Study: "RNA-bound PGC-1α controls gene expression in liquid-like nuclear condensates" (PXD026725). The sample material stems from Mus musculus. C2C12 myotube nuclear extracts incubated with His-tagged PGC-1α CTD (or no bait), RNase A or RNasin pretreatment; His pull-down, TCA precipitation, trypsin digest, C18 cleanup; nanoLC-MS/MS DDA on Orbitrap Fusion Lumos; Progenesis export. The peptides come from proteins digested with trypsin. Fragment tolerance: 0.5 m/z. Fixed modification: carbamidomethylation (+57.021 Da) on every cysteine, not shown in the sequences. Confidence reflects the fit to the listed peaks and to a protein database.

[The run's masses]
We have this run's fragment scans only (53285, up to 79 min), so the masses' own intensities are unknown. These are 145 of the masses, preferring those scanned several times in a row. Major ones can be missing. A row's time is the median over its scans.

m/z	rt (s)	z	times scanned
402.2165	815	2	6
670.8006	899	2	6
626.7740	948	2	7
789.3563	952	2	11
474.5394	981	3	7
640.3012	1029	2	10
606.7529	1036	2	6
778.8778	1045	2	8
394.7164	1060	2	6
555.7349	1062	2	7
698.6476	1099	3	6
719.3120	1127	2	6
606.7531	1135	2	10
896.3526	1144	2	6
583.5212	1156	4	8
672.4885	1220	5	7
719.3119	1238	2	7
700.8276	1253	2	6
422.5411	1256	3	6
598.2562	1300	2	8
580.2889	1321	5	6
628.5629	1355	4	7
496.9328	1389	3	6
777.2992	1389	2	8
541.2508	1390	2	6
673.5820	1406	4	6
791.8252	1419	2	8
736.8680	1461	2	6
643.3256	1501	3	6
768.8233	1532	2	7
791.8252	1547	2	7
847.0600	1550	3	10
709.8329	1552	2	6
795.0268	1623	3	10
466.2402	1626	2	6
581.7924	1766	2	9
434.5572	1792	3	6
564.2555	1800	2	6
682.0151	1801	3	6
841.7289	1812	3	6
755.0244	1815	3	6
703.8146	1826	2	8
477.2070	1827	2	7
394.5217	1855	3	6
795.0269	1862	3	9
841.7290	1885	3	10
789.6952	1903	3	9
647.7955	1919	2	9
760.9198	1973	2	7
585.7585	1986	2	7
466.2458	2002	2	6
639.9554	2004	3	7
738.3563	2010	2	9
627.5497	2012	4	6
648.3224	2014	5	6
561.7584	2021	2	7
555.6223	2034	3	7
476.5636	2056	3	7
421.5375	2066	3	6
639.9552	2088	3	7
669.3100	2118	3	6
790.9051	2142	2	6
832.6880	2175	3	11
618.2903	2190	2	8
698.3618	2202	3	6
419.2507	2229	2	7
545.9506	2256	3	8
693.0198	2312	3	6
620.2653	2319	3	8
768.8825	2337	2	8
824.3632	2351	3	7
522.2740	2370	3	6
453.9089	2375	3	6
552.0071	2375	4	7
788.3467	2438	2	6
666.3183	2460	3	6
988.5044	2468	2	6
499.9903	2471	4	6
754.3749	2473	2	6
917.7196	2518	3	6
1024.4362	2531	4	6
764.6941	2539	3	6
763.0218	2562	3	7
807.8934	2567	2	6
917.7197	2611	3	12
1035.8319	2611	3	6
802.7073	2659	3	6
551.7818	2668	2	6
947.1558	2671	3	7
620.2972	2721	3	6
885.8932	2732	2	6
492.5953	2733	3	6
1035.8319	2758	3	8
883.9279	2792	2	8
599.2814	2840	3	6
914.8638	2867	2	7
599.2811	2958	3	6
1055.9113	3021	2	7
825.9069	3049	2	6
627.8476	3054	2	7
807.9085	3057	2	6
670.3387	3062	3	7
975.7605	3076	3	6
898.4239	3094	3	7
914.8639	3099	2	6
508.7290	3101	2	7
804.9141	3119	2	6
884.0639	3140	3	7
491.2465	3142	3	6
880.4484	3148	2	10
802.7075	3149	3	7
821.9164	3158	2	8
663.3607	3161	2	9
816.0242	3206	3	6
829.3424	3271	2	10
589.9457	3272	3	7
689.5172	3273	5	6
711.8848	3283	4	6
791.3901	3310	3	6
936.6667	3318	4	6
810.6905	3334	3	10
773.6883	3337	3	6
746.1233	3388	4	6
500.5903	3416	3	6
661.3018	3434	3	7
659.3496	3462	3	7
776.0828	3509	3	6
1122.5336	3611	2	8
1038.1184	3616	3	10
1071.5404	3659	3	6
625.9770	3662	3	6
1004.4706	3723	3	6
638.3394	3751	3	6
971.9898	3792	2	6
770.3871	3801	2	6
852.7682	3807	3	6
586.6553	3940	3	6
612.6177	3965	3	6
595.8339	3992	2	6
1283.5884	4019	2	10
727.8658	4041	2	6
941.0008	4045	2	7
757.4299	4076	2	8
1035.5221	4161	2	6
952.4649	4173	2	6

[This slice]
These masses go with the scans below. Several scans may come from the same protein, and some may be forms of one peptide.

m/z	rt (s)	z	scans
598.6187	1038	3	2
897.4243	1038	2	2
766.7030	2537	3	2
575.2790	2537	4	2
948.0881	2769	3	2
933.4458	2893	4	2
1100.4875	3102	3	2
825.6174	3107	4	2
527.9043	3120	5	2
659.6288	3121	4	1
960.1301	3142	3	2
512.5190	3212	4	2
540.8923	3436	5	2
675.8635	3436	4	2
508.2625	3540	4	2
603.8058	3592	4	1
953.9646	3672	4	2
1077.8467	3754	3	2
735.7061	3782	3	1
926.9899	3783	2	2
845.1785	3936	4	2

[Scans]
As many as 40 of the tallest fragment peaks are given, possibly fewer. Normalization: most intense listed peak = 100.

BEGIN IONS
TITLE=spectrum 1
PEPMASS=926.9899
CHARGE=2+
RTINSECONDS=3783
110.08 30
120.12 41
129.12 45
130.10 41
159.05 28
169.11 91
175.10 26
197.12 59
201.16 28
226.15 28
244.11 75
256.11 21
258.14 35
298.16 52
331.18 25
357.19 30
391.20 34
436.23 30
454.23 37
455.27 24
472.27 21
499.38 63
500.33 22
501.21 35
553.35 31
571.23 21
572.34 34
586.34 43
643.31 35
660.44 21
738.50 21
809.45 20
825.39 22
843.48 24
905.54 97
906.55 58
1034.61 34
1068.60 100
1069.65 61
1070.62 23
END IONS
First choice: WGFVESLEPAQVVHVR [90%]
From: Large ribosomal subunit protein mL45 (Mrpl45, Q9D0Q7)
Annotation: 175.10: y1 +R, 905.54: y8, 1034.61: y9 +E, 244.11: b2 +WG, 391.20: b3 +F, 256.11: y2-H2O, 226.15: b2-H2O, 472.27: b4-H2O, 110.08: Imm-H, 120.12: Imm-F, 906.55: y8 isotope

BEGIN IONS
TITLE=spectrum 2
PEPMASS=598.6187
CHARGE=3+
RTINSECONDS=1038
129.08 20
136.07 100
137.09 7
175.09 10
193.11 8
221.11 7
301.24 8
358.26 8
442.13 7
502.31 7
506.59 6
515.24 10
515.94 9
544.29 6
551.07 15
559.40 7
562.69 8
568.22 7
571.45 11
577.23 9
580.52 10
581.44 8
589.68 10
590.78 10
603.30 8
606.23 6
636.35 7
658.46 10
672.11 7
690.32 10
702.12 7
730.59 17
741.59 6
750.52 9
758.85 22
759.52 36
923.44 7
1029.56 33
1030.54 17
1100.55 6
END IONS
First choice: GGYGGSSQAPNKSTGSGPGK [99%]
From: Ubiquitin-associated protein 2 (Ubap2, Q91VX2)
Annotation: 301.24: y3 +PGK, 358.26: y4 +G, 502.31: y6 +GS, 603.30: y7 +T, 690.32: y8 +S, 1029.56: y11 +PNK, 515.24: y11++, 1100.55: y12 +A, 551.07: y12++, 658.46: y14++ +SQ, 702.12: y15++ +S, 730.59: y16++ +G, 758.85: y17++ +G, 129.08: y1-H2O, 136.07: Imm-Y, 1030.54: y11 isotope

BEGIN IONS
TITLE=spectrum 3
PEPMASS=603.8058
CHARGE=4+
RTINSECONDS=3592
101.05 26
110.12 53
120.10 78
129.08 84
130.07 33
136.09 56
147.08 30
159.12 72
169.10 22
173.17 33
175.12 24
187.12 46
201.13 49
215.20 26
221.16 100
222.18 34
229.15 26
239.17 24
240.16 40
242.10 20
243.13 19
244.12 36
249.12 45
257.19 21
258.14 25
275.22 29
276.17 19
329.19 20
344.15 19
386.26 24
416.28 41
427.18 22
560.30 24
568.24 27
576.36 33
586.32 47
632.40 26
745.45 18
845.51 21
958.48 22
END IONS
First choice: SLGSRGSEFVGGRAGFTGSSSVPGR [60%]; else another sequence or form [40%]
From: Immunoglobulin-like and fibronectin type III domain-containing protein 1 (Igfn1, Q3KNY0), if the peptide is right
Annotation: 175.12: y1 +R, 329.19: y3 +PG, 427.18: y13+++, 201.13: b2 +SL, 101.05: b2++, 258.14: b3 +G, 568.24: b12++, 240.16: b3-H2O, 173.17: a2, 120.10: Imm-F

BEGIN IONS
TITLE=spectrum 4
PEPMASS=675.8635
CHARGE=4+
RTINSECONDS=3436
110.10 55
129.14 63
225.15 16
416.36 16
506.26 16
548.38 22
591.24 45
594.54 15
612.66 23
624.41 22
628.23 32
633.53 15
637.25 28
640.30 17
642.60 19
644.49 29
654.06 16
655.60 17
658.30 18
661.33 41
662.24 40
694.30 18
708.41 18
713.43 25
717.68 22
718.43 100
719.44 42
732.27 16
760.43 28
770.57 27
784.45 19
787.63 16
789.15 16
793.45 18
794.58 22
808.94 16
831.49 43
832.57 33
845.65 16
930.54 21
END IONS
First choice: HSFCEVLKDAKKPMVVLGSSALQR [90%]
From: NADH-ubiquinone oxidoreductase 75 kDa subunit, mitochondrial (Ndufs1, Q91VD9)
Annotation: 416.36: y3 +LQR, 718.43: y7, 831.49: y8 +L, 930.54: y9 +V, 793.45: y15++, 225.15: b2 +HS, 760.43: b6, 594.54: b10++, 658.30: b11++ +K, 591.24: b15+++, 713.43: b12-H2O++, 661.33: y6 or b5, 110.10: Imm-H, 719.44: y7 isotope

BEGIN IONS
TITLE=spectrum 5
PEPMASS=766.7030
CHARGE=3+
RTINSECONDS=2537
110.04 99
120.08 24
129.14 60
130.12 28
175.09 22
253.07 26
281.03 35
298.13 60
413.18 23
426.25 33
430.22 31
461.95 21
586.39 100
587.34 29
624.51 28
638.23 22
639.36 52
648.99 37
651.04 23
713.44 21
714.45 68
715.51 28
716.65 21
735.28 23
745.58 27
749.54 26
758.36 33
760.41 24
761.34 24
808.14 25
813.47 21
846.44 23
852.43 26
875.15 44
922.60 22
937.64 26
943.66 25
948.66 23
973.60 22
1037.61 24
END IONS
First choice: CHDGTLEFTSIDAHKGVAPSR [99%]
From: Serine/threonine-protein kinase VRK1 (Vrk1, Q80X41)
Annotation: 175.09: y1 +R, 430.22: y4 +APS, 586.39: y6 +GV, 714.45: y7 +K, 426.25: y8++ +H, 922.60: y9 +A, 461.95: y9++, 1037.61: y10 +D, 808.14: y15++, 943.66: y18++ +GTL, 713.44: y20+++ +HD, 298.13: b2 +CH, 413.18: b3 +D, 813.47: b7, 110.04: Imm-H, 120.08: Imm-F, 587.34: y6 isotope, 715.51: y7 isotope

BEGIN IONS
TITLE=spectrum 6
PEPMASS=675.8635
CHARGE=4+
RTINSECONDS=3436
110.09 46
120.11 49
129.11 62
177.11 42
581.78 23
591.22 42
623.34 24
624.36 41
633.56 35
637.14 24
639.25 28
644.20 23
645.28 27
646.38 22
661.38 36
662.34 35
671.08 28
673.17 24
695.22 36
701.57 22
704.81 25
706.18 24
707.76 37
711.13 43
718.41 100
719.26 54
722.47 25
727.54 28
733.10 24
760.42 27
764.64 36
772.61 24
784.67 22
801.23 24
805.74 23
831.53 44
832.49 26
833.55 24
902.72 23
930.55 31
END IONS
The same precursor as scan 4 and at about the same time. The peaks in common include scan 4's b6, b15+++, y7, y8 and y9.
First choice: HSFCEVLKDAKKPMVVLGSSALQR [90%]
From: NADH-ubiquinone oxidoreductase 75 kDa subunit, mitochondrial (Ndufs1, Q91VD9)
Annotation: 661.38: y6, 718.41: y7 +G, 831.53: y8 +L, 930.55: y9 +V, 760.42: b6, 722.47: b12++, 591.22: b15+++ +PMV, 624.36: b16+++ +V, 110.09: Imm-H, 120.11: Imm-F, 719.26: y7 isotope, 832.49: y8 isotope

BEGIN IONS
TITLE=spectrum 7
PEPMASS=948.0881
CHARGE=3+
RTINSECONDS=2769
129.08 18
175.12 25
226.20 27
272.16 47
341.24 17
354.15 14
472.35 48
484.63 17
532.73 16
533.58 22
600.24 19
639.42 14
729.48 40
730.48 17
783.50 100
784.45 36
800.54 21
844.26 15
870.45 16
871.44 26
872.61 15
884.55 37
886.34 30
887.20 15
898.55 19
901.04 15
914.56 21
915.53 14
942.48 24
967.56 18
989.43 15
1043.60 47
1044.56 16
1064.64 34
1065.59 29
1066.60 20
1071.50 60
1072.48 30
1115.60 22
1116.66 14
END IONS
First choice: SRNLEEAAAEPGGGGGGGCGCDPVDSIPR [90%]
From: Inner nuclear membrane protein Man1 (Lemd3, Q9WU40)
Annotation: 175.12: y1 +R, 272.16: y2 +P, 472.35: y4 +SI, 783.50: y7 +PVD, 898.55: y8 +D, 1115.60: y10 +GC, 886.34: y19++, 600.24: b5, 729.48: b6 +E, 871.44: b8 +AA, 942.48: b9 +A, 1071.50: b10 +E, 226.20: b2-H2O, 341.24: b3-NH3, 1043.60: a10, 800.54: b7 or y17-H2O++, 730.48: b6 isotope, 872.61: b8 isotope, 1072.48: b10 isotope, 1116.66: y10 isotope

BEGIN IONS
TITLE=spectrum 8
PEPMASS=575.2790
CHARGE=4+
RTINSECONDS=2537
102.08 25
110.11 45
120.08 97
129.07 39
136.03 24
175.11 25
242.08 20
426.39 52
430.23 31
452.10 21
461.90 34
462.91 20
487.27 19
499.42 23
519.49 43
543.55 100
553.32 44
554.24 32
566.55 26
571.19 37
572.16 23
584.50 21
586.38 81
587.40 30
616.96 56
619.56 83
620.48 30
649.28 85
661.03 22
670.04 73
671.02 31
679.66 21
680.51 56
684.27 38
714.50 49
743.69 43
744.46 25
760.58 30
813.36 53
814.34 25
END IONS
Same neutral mass as scan 5, in a different charge state and at about the same time. The peaks in common include that scan's b7, y1, y4, y6, y7, y8++ and y9++.
First choice: CHDGTLEFTSIDAHKGVAPSR [99%]
From: Serine/threonine-protein kinase VRK1 (Vrk1, Q80X41)
Annotation: 175.11: y1 +R, 430.23: y4 +APS, 586.38: y6 +GV, 714.50: y7 +K, 426.39: y8++ +H, 461.90: y9++ +A, 519.49: y10++ +D, 619.56: y12++ +SI, 670.04: y13++ +T, 743.69: y14++ +F, 571.19: b5, 684.27: b6 +L, 813.36: b7 +E, 661.03: y13-H2O++, 452.10: b4-H2O, 679.66: b19+++ or b12-H2O++, 110.11: Imm-H, 120.08: Imm-F, 587.40: y6 isotope, 814.34: b7 isotope

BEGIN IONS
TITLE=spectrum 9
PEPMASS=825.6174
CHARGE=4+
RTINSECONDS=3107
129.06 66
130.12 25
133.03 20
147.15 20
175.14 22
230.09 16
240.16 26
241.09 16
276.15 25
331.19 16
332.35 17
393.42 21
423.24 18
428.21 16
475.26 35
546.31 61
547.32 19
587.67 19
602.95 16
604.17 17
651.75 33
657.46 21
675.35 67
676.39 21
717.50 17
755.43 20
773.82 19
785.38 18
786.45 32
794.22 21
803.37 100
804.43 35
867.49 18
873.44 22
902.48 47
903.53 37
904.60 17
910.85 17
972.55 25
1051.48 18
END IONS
First choice: KKEAEESAVCAVEDMECSDTQVQEAAQTR [90%]
From: Serine/threonine-protein kinase VRK1 (Vrk1, Q80X41)
Annotation: 175.14: y1 +R, 276.15: y2 +T, 475.26: y4 +AQ, 546.31: y5 +A, 675.35: y6 +E, 803.37: y7 +Q, 902.48: y8 +V, 129.06: b2++ +KK, 873.44: b8, 972.55: b9 +V, 651.75: b12++ +CAV, 773.82: b14++ +ED, 240.16: b2-NH3, 785.38: b7-NH3 or y7-H2O, 547.32: y5 isotope, 676.39: y6 isotope, 804.43: y7 isotope

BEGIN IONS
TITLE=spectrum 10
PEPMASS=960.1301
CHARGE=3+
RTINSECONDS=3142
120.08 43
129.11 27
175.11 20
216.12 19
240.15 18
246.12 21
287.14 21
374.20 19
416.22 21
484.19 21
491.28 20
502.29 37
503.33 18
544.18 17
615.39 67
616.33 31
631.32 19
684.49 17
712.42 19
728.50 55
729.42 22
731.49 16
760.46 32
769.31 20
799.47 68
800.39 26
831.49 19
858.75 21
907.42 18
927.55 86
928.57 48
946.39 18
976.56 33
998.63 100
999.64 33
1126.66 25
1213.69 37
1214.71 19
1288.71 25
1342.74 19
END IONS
First choice: VSCPVCGVSIPENHINKHLDSCLSR [20%]; else GFVLHKSKSEEAHAEDSVMDHHFLK [5%]; else another sequence or form [75%]
The evidence is split between these peptides.
From: E3 ubiquitin-protein ligase RAD18 (Rad18, Q9QXK2), if the peptide is right
Annotation under the best match: 175.11: y1 +R, 615.39: y10++, 1342.74: y11 +I, 927.55: y24+++, 946.39: b9, 769.31: b14++, 631.32: b17+++ +INK, 731.49: y12-H2O++, 416.22: a4

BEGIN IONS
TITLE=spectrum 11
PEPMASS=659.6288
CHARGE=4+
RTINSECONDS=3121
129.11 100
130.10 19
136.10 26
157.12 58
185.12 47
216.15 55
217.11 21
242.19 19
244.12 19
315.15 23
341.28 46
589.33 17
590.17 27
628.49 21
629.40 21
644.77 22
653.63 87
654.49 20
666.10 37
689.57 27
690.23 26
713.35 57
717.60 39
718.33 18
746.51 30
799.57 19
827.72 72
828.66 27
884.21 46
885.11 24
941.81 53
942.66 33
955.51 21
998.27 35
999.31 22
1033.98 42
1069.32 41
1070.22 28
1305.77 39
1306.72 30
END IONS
First choice: IASQVAALDLGYKPGVEAIRKNPPK [99%]
From: NADH-ubiquinone oxidoreductase 75 kDa subunit, mitochondrial (Ndufs1, Q91VD9)
Annotation: 244.12: y2 +PK, 341.28: y3 +P, 1305.77: y12, 653.63: y12++, 717.60: y13++ +K, 827.72: y15++ +GY, 884.21: y16++ +L, 941.81: y17++ +D, 998.27: y18++ +L, 1033.98: y19++ +A, 689.57: y19+++, 1069.32: y20++ +A, 713.35: y20+++, 746.51: y21+++ +V, 185.12: b2 +IA, 666.10: b13++, 129.11: y1-H2O, 157.12: a2, 644.77: y12-H2O++ or y12-NH3++, 136.10: Imm-Y, 1306.72: y12 isotope

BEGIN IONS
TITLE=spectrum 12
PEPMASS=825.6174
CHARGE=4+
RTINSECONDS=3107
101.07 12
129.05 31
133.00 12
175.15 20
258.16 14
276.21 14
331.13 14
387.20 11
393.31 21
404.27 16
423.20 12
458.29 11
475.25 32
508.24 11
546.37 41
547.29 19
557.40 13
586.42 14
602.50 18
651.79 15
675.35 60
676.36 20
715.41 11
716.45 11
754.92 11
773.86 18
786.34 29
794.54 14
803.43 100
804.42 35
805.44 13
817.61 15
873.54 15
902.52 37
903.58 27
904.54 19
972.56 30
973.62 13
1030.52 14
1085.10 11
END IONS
The same precursor as scan 9 and at about the same time. Recurring here: scan 9's b14++, y1, y2, y4, y5, y6, y7 and y8.
First choice: KKEAEESAVCAVEDMECSDTQVQEAAQTR [99%]
From: Serine/threonine-protein kinase VRK1 (Vrk1, Q80X41)
Annotation: 175.15: y1 +R, 276.21: y2 +T, 404.27: y3 +Q, 475.25: y4 +A, 546.37: y5 +A, 675.35: y6 +E, 803.43: y7 +Q, 902.52: y8 +V, 1030.52: y9 +Q, 129.05: b2++ +KK, 586.42: b5 +EAE, 715.41: b6 +E, 873.54: b8 +SA, 972.56: b9 +V, 602.50: b11++ +CA, 651.79: b12++ +V, 773.86: b14++ +ED, 258.16: y2-H2O, 387.20: y3-NH3, 458.29: y4-NH3, 786.34: y7-NH3, 101.07: a1, 547.29: y5 isotope, 676.36: y6 isotope, 804.42: y7 isotope, 903.58: y8 isotope, 973.62: b9 isotope

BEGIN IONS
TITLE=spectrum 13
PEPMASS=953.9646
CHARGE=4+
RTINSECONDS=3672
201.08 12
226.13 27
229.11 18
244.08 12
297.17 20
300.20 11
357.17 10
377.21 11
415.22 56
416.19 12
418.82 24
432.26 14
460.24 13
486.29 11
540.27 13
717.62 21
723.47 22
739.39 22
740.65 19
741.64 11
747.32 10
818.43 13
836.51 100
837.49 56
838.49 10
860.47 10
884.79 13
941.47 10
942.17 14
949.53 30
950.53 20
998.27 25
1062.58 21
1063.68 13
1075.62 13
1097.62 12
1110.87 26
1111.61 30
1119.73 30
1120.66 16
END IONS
First choice: QDLPKDCFIVYQGHHGDVGAPMADVILPGAAYTEK [90%]
From: NADH-ubiquinone oxidoreductase 75 kDa subunit, mitochondrial (Ndufs1, Q91VD9)
Annotation: 377.21: y3 +TEK, 540.27: y4 +Y, 739.39: y7 +GAA, 836.51: y8 +P, 418.82: y8++, 949.53: y9 +L, 1062.58: y10 +I, 244.08: b2 +QD, 357.17: b3 +L, 1119.73: b20++, 884.79: b24+++, 818.43: y8-H2O, 226.13: b2-H2O, 837.49: y8 isotope, 950.53: y9 isotope, 1063.68: y10 isotope

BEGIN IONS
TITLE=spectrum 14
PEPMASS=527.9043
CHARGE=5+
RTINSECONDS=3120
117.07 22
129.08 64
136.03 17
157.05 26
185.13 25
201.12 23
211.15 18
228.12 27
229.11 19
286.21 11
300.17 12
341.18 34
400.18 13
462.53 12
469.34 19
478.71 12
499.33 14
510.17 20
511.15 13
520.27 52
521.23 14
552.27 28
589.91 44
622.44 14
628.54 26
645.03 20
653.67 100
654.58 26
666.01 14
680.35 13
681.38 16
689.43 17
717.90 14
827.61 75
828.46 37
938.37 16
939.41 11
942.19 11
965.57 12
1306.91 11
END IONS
Same neutral mass as scan 11, in a different charge state and at about the same time. Recurring here: that scan's b2, y3, y12++, y13++, y15++ and y19+++.
First choice: IASQVAALDLGYKPGVEAIRKNPPK [90%]
From: NADH-ubiquinone oxidoreductase 75 kDa subunit, mitochondrial (Ndufs1, Q91VD9)
Annotation: 341.18: y3 +PPK, 228.12: y4++ +N, 462.53: y8++, 653.67: y12++, 717.90: y13++ +K, 478.71: y13+++, 827.61: y15++ +GY, 589.91: y16+++ +L, 689.43: y19+++ +ALD, 185.13: b2 +IA, 400.18: b4 +SQ, 499.33: b5 +V, 520.27: b11++, 129.08: y1-H2O, 965.57: b10-NH3, 157.05: a2, 552.27: b6-H2O or y15+++, 666.01: b13++ or y18+++, 136.03: Imm-Y

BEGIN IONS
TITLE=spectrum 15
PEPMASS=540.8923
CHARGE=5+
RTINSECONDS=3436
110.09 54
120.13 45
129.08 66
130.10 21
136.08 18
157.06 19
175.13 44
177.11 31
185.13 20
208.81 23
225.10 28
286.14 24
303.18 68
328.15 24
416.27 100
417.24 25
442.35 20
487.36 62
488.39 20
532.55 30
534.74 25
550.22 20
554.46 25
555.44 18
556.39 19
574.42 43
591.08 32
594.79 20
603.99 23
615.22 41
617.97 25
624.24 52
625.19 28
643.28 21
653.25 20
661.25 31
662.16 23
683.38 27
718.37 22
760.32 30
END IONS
The same neutral mass as scan 4, in a different charge state and at about the same time. Shared peaks include scan 4's b2, b6, b15+++, y3 and y7.
First choice: HSFCEVLKDAKKPMVVLGSSALQR [99%]
From: NADH-ubiquinone oxidoreductase 75 kDa subunit, mitochondrial (Ndufs1, Q91VD9)
Annotation: 175.13: y1 +R, 303.18: y2 +Q, 416.27: y3 +L, 208.81: y3++, 487.36: y4 +A, 574.42: y5 +S, 718.37: y7 +GS, 225.10: b2 +HS, 661.25: b5 +FCE, 760.32: b6 +V, 591.08: b15+++, 624.24: b16+++ +V, 286.14: y2-NH3, 556.39: y5-H2O, 643.28: b5-H2O or y6-H2O, 110.09: Imm-H, 120.13: Imm-F, 417.24: y3 isotope, 488.39: y4 isotope

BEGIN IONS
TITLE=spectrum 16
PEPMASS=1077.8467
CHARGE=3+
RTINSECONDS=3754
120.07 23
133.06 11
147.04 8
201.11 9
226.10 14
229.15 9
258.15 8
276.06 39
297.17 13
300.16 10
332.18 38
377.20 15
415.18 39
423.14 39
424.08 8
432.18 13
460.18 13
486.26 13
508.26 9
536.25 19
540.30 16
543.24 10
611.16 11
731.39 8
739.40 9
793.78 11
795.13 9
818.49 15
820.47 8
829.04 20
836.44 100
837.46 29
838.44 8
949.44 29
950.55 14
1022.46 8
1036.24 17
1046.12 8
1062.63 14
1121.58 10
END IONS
Relative to scan 13, this peptide measures about 581.31 Da lighter. Shared peaks include scan 13's y3, y4, y7, y8, y9 and y10. Moved by the same mass, divided by the ion's charge: scan 13's b20++ to 829.04 (b15++ here).
First choice: DCFIVYQGHHGDVGAPMADVILPGAAYTEK [90%]
From: NADH-ubiquinone oxidoreductase 75 kDa subunit, mitochondrial (Ndufs1, Q91VD9)
Annotation: 147.04: y1 +K, 377.20: y3 +TE, 540.30: y4 +Y, 611.16: y5 +A, 739.40: y7 +GA, 836.44: y8 +P, 949.44: y9 +L, 1062.63: y10 +I, 423.14: b3 +DCF, 536.25: b4 +I, 829.04: b15++, 1036.24: b19++, 818.49: y8-H2O, 508.26: a4, 276.06: b2 or y2, 120.07: Imm-F, 424.08: b3 isotope, 837.46: y8 isotope, 950.55: y9 isotope

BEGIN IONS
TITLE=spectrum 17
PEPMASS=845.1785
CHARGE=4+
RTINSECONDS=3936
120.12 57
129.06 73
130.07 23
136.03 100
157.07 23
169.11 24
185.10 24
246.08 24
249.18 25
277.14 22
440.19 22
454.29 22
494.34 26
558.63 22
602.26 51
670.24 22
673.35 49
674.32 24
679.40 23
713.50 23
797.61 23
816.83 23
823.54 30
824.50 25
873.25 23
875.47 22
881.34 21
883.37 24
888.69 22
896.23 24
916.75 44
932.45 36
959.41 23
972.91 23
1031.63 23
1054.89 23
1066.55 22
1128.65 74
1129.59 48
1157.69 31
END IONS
First choice: LGLPIGQGGFGCIYLADTNSSKPVGSDAPCVVK [90%]
From: Serine/threonine-protein kinase VRK1 (Vrk1, Q80X41)
Annotation: 246.08: y2 +VK, 602.26: y5 +PCV, 673.35: y6 +A, 875.47: y8 +SD, 932.45: y9 +G, 1031.63: y10 +V, 1128.65: y11 +P, 823.54: y16++, 916.75: y18++ +AD, 972.91: y19++ +L, 1054.89: y20++ +Y, 494.34: b5, 679.40: b7 +GQ, 1157.69: b12, 129.06: y1-H2O, 120.12: Imm-F, 136.03: Imm-Y, 674.32: y6 isotope, 1129.59: y11 isotope

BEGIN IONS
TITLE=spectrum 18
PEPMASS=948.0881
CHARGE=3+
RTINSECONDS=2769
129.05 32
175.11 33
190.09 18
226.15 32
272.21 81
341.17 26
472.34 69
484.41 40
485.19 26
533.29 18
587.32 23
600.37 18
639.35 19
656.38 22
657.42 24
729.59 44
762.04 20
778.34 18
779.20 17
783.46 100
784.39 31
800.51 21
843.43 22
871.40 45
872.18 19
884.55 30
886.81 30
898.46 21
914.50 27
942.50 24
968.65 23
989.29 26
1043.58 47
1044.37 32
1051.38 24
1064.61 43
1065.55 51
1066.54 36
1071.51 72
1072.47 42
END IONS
Same precursor as scan 7 and at about the same time. Recurring here: scan 7's b9, b10, y1, y2, y4, y7, y8 and y19++.
First choice: SRNLEEAAAEPGGGGGGGCGCDPVDSIPR [90%]
From: Inner nuclear membrane protein Man1 (Lemd3, Q9WU40)
Annotation: 175.11: y1 +R, 272.21: y2 +P, 472.34: y4 +SI, 587.32: y5 +D, 783.46: y7 +PV, 898.46: y8 +D, 886.81: y19++, 600.37: b5, 871.40: b8 +EAA, 942.50: b9 +A, 1071.51: b10 +E, 226.15: b2-H2O, 341.17: b3-NH3, 843.43: a8, 914.50: a9, 1043.58: a10, 800.51: b7 or y17-H2O++, 1072.47: b10 isotope

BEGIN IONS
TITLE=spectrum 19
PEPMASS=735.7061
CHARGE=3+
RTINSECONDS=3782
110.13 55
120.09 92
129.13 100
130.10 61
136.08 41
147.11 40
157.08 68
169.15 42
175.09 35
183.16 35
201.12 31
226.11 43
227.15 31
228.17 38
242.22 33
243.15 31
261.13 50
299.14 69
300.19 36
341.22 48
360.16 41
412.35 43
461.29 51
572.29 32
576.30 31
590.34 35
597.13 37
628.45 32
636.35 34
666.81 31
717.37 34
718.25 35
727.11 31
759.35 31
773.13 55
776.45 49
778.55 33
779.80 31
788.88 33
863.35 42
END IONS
First choice: AINILLEGNSDTTSWETVGGK [90%]
From: Ubiquitin-associated protein 2 (Ubap2, Q91VX2)
Annotation: 147.11: y1 +K, 261.13: y3 +GG, 360.16: y4 +V, 461.29: y5 +T, 590.34: y6 +E, 776.45: y7 +W, 863.35: y8 +S, 299.14: b3 +AIN, 412.35: b4 +I, 129.13: y1-H2O, 157.08: a2

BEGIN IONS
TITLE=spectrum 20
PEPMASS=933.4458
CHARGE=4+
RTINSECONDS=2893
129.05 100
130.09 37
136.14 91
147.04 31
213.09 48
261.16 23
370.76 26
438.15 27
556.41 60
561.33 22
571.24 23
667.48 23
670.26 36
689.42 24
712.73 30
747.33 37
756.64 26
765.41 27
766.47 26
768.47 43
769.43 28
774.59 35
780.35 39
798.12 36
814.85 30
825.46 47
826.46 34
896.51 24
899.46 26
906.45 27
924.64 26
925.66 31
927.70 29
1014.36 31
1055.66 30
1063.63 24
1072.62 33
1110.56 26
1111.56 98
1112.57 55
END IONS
First choice: GGYGGSSQAPNKSTGSGPGKGVSVSSGTGLPDMTGSVYNK [90%]
From: Ubiquitin-associated protein 2 (Ubap2, Q91VX2)
Annotation: 147.04: y1 +K, 261.16: y2 +N, 667.48: y6, 768.47: y7 +T, 899.46: y8 +M, 1014.36: y9 +D, 1111.56: y10 +P, 556.41: y10++, 765.41: b9, 906.45: b31+++, 129.05: y1-H2O, 1110.56: y23-H2O++, 747.33: b17++ or b9-H2O, 136.14: Imm-Y, 769.43: y7 isotope, 1112.57: y10 isotope

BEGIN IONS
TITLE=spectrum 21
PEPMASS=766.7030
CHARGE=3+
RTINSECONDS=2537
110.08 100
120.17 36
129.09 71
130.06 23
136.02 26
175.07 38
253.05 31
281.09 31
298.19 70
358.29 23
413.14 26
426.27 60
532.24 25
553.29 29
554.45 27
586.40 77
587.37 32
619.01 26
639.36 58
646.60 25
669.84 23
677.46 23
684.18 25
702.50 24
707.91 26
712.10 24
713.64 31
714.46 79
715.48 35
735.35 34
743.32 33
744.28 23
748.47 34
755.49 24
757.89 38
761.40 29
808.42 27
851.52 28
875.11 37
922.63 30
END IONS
The same precursor as scan 5 and at about the same time. The peaks in common include scan 5's b2, b3, y1, y6, y7, y8++, y9 and y20+++.
First choice: CHDGTLEFTSIDAHKGVAPSR [99%]
From: Serine/threonine-protein kinase VRK1 (Vrk1, Q80X41)
Annotation: 175.07: y1 +R, 586.40: y6, 714.46: y7 +K, 851.52: y8 +H, 426.27: y8++, 922.63: y9 +A, 669.84: y13++, 743.32: y14++ +F, 713.64: y20+++, 298.19: b2 +CH, 413.14: b3 +D, 684.18: b6 +GTL, 553.29: b5-H2O, 110.08: Imm-H, 120.17: Imm-F, 587.37: y6 isotope, 715.48: y7 isotope

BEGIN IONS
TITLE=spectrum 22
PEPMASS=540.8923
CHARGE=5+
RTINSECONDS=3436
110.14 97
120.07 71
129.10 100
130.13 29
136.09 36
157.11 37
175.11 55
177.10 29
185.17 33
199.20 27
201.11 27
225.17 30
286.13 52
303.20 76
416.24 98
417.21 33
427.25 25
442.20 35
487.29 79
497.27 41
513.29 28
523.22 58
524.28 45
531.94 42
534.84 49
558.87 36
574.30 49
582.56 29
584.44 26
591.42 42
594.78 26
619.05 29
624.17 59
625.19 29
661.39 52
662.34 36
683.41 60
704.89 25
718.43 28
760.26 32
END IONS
The same precursor as scan 15 and at about the same time. Recurring here: that scan's b2, b6, y1, y2, y3, y4, y5 and y7.
First choice: HSFCEVLKDAKKPMVVLGSSALQR [99%]
From: NADH-ubiquinone oxidoreductase 75 kDa subunit, mitochondrial (Ndufs1, Q91VD9)
Annotation: 175.11: y1 +R, 303.20: y2 +Q, 416.24: y3 +L, 487.29: y4 +A, 574.30: y5 +S, 661.39: y6 +S, 718.43: y7 +G, 225.17: b2 +HS, 760.26: b6, 558.87: b9++ +LKD, 594.78: b10++ +A, 157.11: y1-H2O, 110.14: Imm-H, 120.07: Imm-F, 417.21: y3 isotope

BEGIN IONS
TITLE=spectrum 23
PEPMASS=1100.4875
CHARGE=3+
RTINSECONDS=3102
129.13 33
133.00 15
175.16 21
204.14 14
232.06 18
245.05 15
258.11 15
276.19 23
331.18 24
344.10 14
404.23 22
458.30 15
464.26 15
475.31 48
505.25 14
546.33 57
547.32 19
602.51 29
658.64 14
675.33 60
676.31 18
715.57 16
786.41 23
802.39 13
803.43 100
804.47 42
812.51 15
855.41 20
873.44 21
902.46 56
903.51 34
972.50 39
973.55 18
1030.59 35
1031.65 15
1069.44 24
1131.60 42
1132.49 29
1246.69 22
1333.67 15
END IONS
The same neutral mass as scan 9, in a different charge state and at about the same time. Recurring here: that scan's b9, y1, y2, y4, y5, y6, y7 and y8.
First choice: KKEAEESAVCAVEDMECSDTQVQEAAQTR [99%]
From: Serine/threonine-protein kinase VRK1 (Vrk1, Q80X41)
Annotation: 175.16: y1 +R, 276.19: y2 +T, 404.23: y3 +Q, 475.31: y4 +A, 546.33: y5 +A, 675.33: y6 +E, 803.43: y7 +Q, 902.46: y8 +V, 1030.59: y9 +Q, 1131.60: y10 +T, 1246.69: y11 +D, 1333.67: y12 +S, 129.13: b2++ +KK, 802.39: b7, 873.44: b8 +A, 972.50: b9 +V, 602.51: b11++ +CA, 258.11: y2-H2O, 458.30: y4-NH3, 786.41: y7-NH3, 855.41: b8-H2O, 547.32: y5 isotope, 676.31: y6 isotope, 804.47: y7 isotope, 903.51: y8 isotope, 973.55: b9 isotope, 1031.65: y9 isotope

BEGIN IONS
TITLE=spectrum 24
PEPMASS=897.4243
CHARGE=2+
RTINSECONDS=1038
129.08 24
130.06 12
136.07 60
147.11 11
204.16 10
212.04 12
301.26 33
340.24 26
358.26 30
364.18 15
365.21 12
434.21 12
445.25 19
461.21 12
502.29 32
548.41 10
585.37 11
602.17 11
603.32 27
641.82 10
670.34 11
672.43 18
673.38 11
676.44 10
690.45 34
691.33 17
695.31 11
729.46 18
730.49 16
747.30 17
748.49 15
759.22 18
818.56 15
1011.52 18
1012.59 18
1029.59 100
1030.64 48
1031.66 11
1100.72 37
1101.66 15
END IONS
The same neutral mass as scan 2, in a different charge state and at about the same time. Recurring here: that scan's y3, y4, y6, y7, y8, y11, y12 and y17++.
First choice: GGYGGSSQAPNKSTGSGPGK [99%]
From: Ubiquitin-associated protein 2 (Ubap2, Q91VX2)
Annotation: 147.11: y1 +K, 204.16: y2 +G, 301.26: y3 +P, 358.26: y4 +G, 445.25: y5 +S, 502.29: y6 +G, 603.32: y7 +T, 690.45: y8 +S, 818.56: y9 +K, 1029.59: y11 +PN, 1100.72: y12 +A, 759.22: y17++, 129.08: y1-H2O, 340.24: y4-H2O, 585.37: y7-H2O, 672.43: y8-H2O, 1012.59: y11-NH3, 461.21: b6-H2O, 548.41: b7-H2O, 676.44: b8-H2O, 364.18: a5, 747.30: b9-H2O or b17++, 136.07: Imm-Y, 691.33: y8 isotope, 1030.64: y11 isotope, 1101.66: y12 isotope

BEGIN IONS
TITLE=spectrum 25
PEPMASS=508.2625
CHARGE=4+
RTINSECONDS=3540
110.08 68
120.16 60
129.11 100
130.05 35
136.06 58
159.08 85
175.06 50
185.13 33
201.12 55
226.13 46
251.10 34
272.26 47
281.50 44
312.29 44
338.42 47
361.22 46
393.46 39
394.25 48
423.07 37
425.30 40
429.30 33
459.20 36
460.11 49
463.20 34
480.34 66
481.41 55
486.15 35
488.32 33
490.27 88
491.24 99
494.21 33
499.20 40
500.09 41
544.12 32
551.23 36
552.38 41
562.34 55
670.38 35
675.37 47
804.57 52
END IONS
First choice: (-17.03)-QSIKETPCWIEIHLHR [99%]
From: Mothers against decapentaplegic homolog 4 (Smad4, P97471)
Annotation: 175.06: y1 +R, 312.29: y2 +H, 425.30: y3 +L, 562.34: y4 +H, 675.37: y5 +I, 804.57: y6 +E, 552.38: y8++ +WI, 670.38: b6, 110.08: Imm-H, 159.08: Imm-W

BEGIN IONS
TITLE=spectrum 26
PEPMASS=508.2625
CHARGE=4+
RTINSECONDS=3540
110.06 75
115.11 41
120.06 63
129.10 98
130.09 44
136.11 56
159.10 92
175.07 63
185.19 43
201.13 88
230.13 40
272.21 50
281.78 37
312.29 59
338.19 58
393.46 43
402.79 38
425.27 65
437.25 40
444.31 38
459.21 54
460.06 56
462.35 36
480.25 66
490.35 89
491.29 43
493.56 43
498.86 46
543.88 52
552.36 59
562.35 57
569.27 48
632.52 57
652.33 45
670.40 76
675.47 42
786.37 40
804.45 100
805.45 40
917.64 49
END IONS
Same precursor as scan 25 and at about the same time. Shared peaks include that scan's b6, y1, y2, y3, y4, y5, y6 and y8++.
First choice: (-17.03)-QSIKETPCWIEIHLHR [99%]
From: Mothers against decapentaplegic homolog 4 (Smad4, P97471)
Annotation: 175.07: y1 +R, 312.29: y2 +H, 425.27: y3 +L, 562.35: y4 +H, 675.47: y5 +I, 804.45: y6 +E, 917.64: y7 +I, 552.36: y8++ +W, 632.52: y9++ +C, 569.27: b5, 670.40: b6 +T, 652.33: b6-H2O, 110.06: Imm-H, 159.10: Imm-W, 805.45: y6 isotope

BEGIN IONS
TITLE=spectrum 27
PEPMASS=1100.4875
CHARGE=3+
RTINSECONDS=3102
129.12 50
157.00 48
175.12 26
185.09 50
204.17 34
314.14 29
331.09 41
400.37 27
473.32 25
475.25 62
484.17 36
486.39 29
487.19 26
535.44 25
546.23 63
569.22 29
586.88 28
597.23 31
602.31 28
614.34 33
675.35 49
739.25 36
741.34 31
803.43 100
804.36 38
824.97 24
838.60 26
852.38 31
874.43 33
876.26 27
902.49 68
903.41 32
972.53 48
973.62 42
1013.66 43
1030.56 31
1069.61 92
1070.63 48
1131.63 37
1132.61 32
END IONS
Same precursor as scan 23 and at about the same time. The peaks in common include that scan's y1, y4, y5, y6, y7, y8, y9 and y10.
First choice: KKEAEESAVCAVEDMECSDTQVQEAAQTR [90%]
From: Serine/threonine-protein kinase VRK1 (Vrk1, Q80X41)
Annotation: 175.12: y1 +R, 475.25: y4 +AQT, 546.23: y5 +A, 675.35: y6 +E, 803.43: y7 +Q, 902.49: y8 +V, 1030.56: y9 +Q, 1131.63: y10 +T, 129.12: b2++ +KK, 972.53: b9, 602.31: b11++ +CA, 569.22: b5-NH3, 804.36: y7 isotope, 903.41: y8 isotope

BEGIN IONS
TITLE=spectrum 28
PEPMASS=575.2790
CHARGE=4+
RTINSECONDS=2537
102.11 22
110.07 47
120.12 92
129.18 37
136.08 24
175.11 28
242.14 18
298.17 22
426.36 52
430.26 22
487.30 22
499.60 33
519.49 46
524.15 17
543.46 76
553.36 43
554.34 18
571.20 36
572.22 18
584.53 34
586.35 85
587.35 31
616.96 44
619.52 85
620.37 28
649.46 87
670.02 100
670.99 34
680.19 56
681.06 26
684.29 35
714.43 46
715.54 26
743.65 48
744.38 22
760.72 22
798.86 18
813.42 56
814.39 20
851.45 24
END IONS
The same precursor as scan 8 and at about the same time. Shared peaks include that scan's y4, y6, y7, y8++, y10++, y12++, y13++ and y14++.
First choice: CHDGTLEFTSIDAHKGVAPSR [99%]
From: Serine/threonine-protein kinase VRK1 (Vrk1, Q80X41)
Annotation: 175.11: y1 +R, 430.26: y4 +APS, 586.35: y6 +GV, 714.43: y7 +K, 851.45: y8 +H, 426.36: y8++, 519.49: y10++ +DA, 619.52: y12++ +SI, 670.02: y13++ +T, 743.65: y14++ +F, 298.17: b2 +CH, 571.20: b5 +DGT, 684.29: b6 +L, 813.42: b7 +E, 110.07: Imm-H, 120.12: Imm-F, 587.35: y6 isotope, 715.54: y7 isotope, 814.39: b7 isotope

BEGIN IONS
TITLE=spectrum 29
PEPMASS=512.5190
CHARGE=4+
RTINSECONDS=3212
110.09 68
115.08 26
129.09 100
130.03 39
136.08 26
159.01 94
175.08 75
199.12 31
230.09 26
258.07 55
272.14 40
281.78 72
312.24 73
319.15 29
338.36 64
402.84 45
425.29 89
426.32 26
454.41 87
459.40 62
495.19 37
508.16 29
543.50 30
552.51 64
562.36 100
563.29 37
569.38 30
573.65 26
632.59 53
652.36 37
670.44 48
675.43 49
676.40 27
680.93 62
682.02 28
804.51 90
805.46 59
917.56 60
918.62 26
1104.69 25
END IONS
Against scan 25, this peptide measures about 17.03 Da heavier. Shared peaks include scan 25's y1, y2, y3, y4, y5, y6 and y8++.
First choice: QSIKETPCWIEIHLHR [99%]
From: Mothers against decapentaplegic homolog 4 (Smad4, P97471)
Annotation: 175.08: y1 +R, 312.24: y2 +H, 425.29: y3 +L, 562.36: y4 +H, 281.78: y4++, 675.43: y5 +I, 338.36: y5++, 804.51: y6 +E, 402.84: y6++, 917.56: y7 +I, 459.40: y7++, 552.51: y8++ +W, 632.59: y9++ +C, 680.93: y10++ +P, 454.41: y10+++, 543.50: y8-H2O++, 199.12: b2-NH3, 569.38: b5-NH3, 573.65: y13+++ or b14-H2O+++, 508.16: parent-H2O++++, 110.09: Imm-H, 159.01: Imm-W, 426.32: y3 isotope, 563.29: y4 isotope, 676.40: y5 isotope, 805.46: y6 isotope, 918.62: y7 isotope

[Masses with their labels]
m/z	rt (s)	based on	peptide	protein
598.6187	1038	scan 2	GGYGGSSQAPNKSTGSGPGK	Ubap2
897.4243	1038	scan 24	GGYGGSSQAPNKSTGSGPGK	Ubap2
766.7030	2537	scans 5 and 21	CHDGTLEFTSIDAHKGVAPSR	Vrk1
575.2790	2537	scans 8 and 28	CHDGTLEFTSIDAHKGVAPSR	Vrk1
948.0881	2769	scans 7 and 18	SRNLEEAAAEPGGGGGGGCGCDPVDSIPR	Lemd3
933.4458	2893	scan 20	GGYGGSSQAPNKSTGSGPGKGVSVSSGTGLPDMTGSVYNK	Ubap2
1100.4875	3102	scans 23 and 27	KKEAEESAVCAVEDMECSDTQVQEAAQTR	Vrk1
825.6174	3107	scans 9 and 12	KKEAEESAVCAVEDMECSDTQVQEAAQTR	Vrk1
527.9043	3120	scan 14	IASQVAALDLGYKPGVEAIRKNPPK	Ndufs1
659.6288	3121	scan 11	IASQVAALDLGYKPGVEAIRKNPPK	Ndufs1
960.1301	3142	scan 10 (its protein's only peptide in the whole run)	VSCPVCGVSIPENHINKHLDSCLSR (only a guess)	Rad18, if the peptide is right (rests on one peptide)
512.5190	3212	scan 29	QSIKETPCWIEIHLHR	Smad4
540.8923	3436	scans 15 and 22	HSFCEVLKDAKKPMVVLGSSALQR	Ndufs1
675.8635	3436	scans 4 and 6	HSFCEVLKDAKKPMVVLGSSALQR	Ndufs1
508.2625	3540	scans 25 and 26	(-17.03)-QSIKETPCWIEIHLHR	Smad4
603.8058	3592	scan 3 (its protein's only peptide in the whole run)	SLGSRGSEFVGGRAGFTGSSSVPGR (uncertain)	Igfn1, if the peptide is right (rests on one peptide)
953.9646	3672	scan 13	QDLPKDCFIVYQGHHGDVGAPMADVILPGAAYTEK	Ndufs1
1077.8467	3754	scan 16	DCFIVYQGHHGDVGAPMADVILPGAAYTEK	Ndufs1
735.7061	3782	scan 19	AINILLEGNSDTTSWETVGGK	Ubap2
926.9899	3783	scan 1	WGFVESLEPAQVVHVR	Mrpl45
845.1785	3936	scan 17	LGLPIGQGGFGCIYLADTNSSKPVGSDAPCVVK	Vrk1

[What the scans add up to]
- Scans 2, 19, 20 and 24: 3 peptides of Ubiquitin-associated protein 2 (Ubap2, Q91VX2). These scans cover residues 85-105 and 996-1035 of its 1132 residues.
- Scans 4, 6, 11, 13, 14, 15, 16 and 22: 4 peptides of NADH-ubiquinone oxidoreductase 75 kDa subunit, mitochondrial (Ndufs1, Q91VD9). These scans cover residues 460-483, 519-543 and 558-592 of its 727 residues.
- Scans 5, 8, 9, 12, 17, 21, 23, 27 and 28: 3 peptides of Serine/threonine-protein kinase VRK1 (Vrk1, Q80X41). These scans cover residues 39-71, 220-240 and 359-387 of its 440 residues.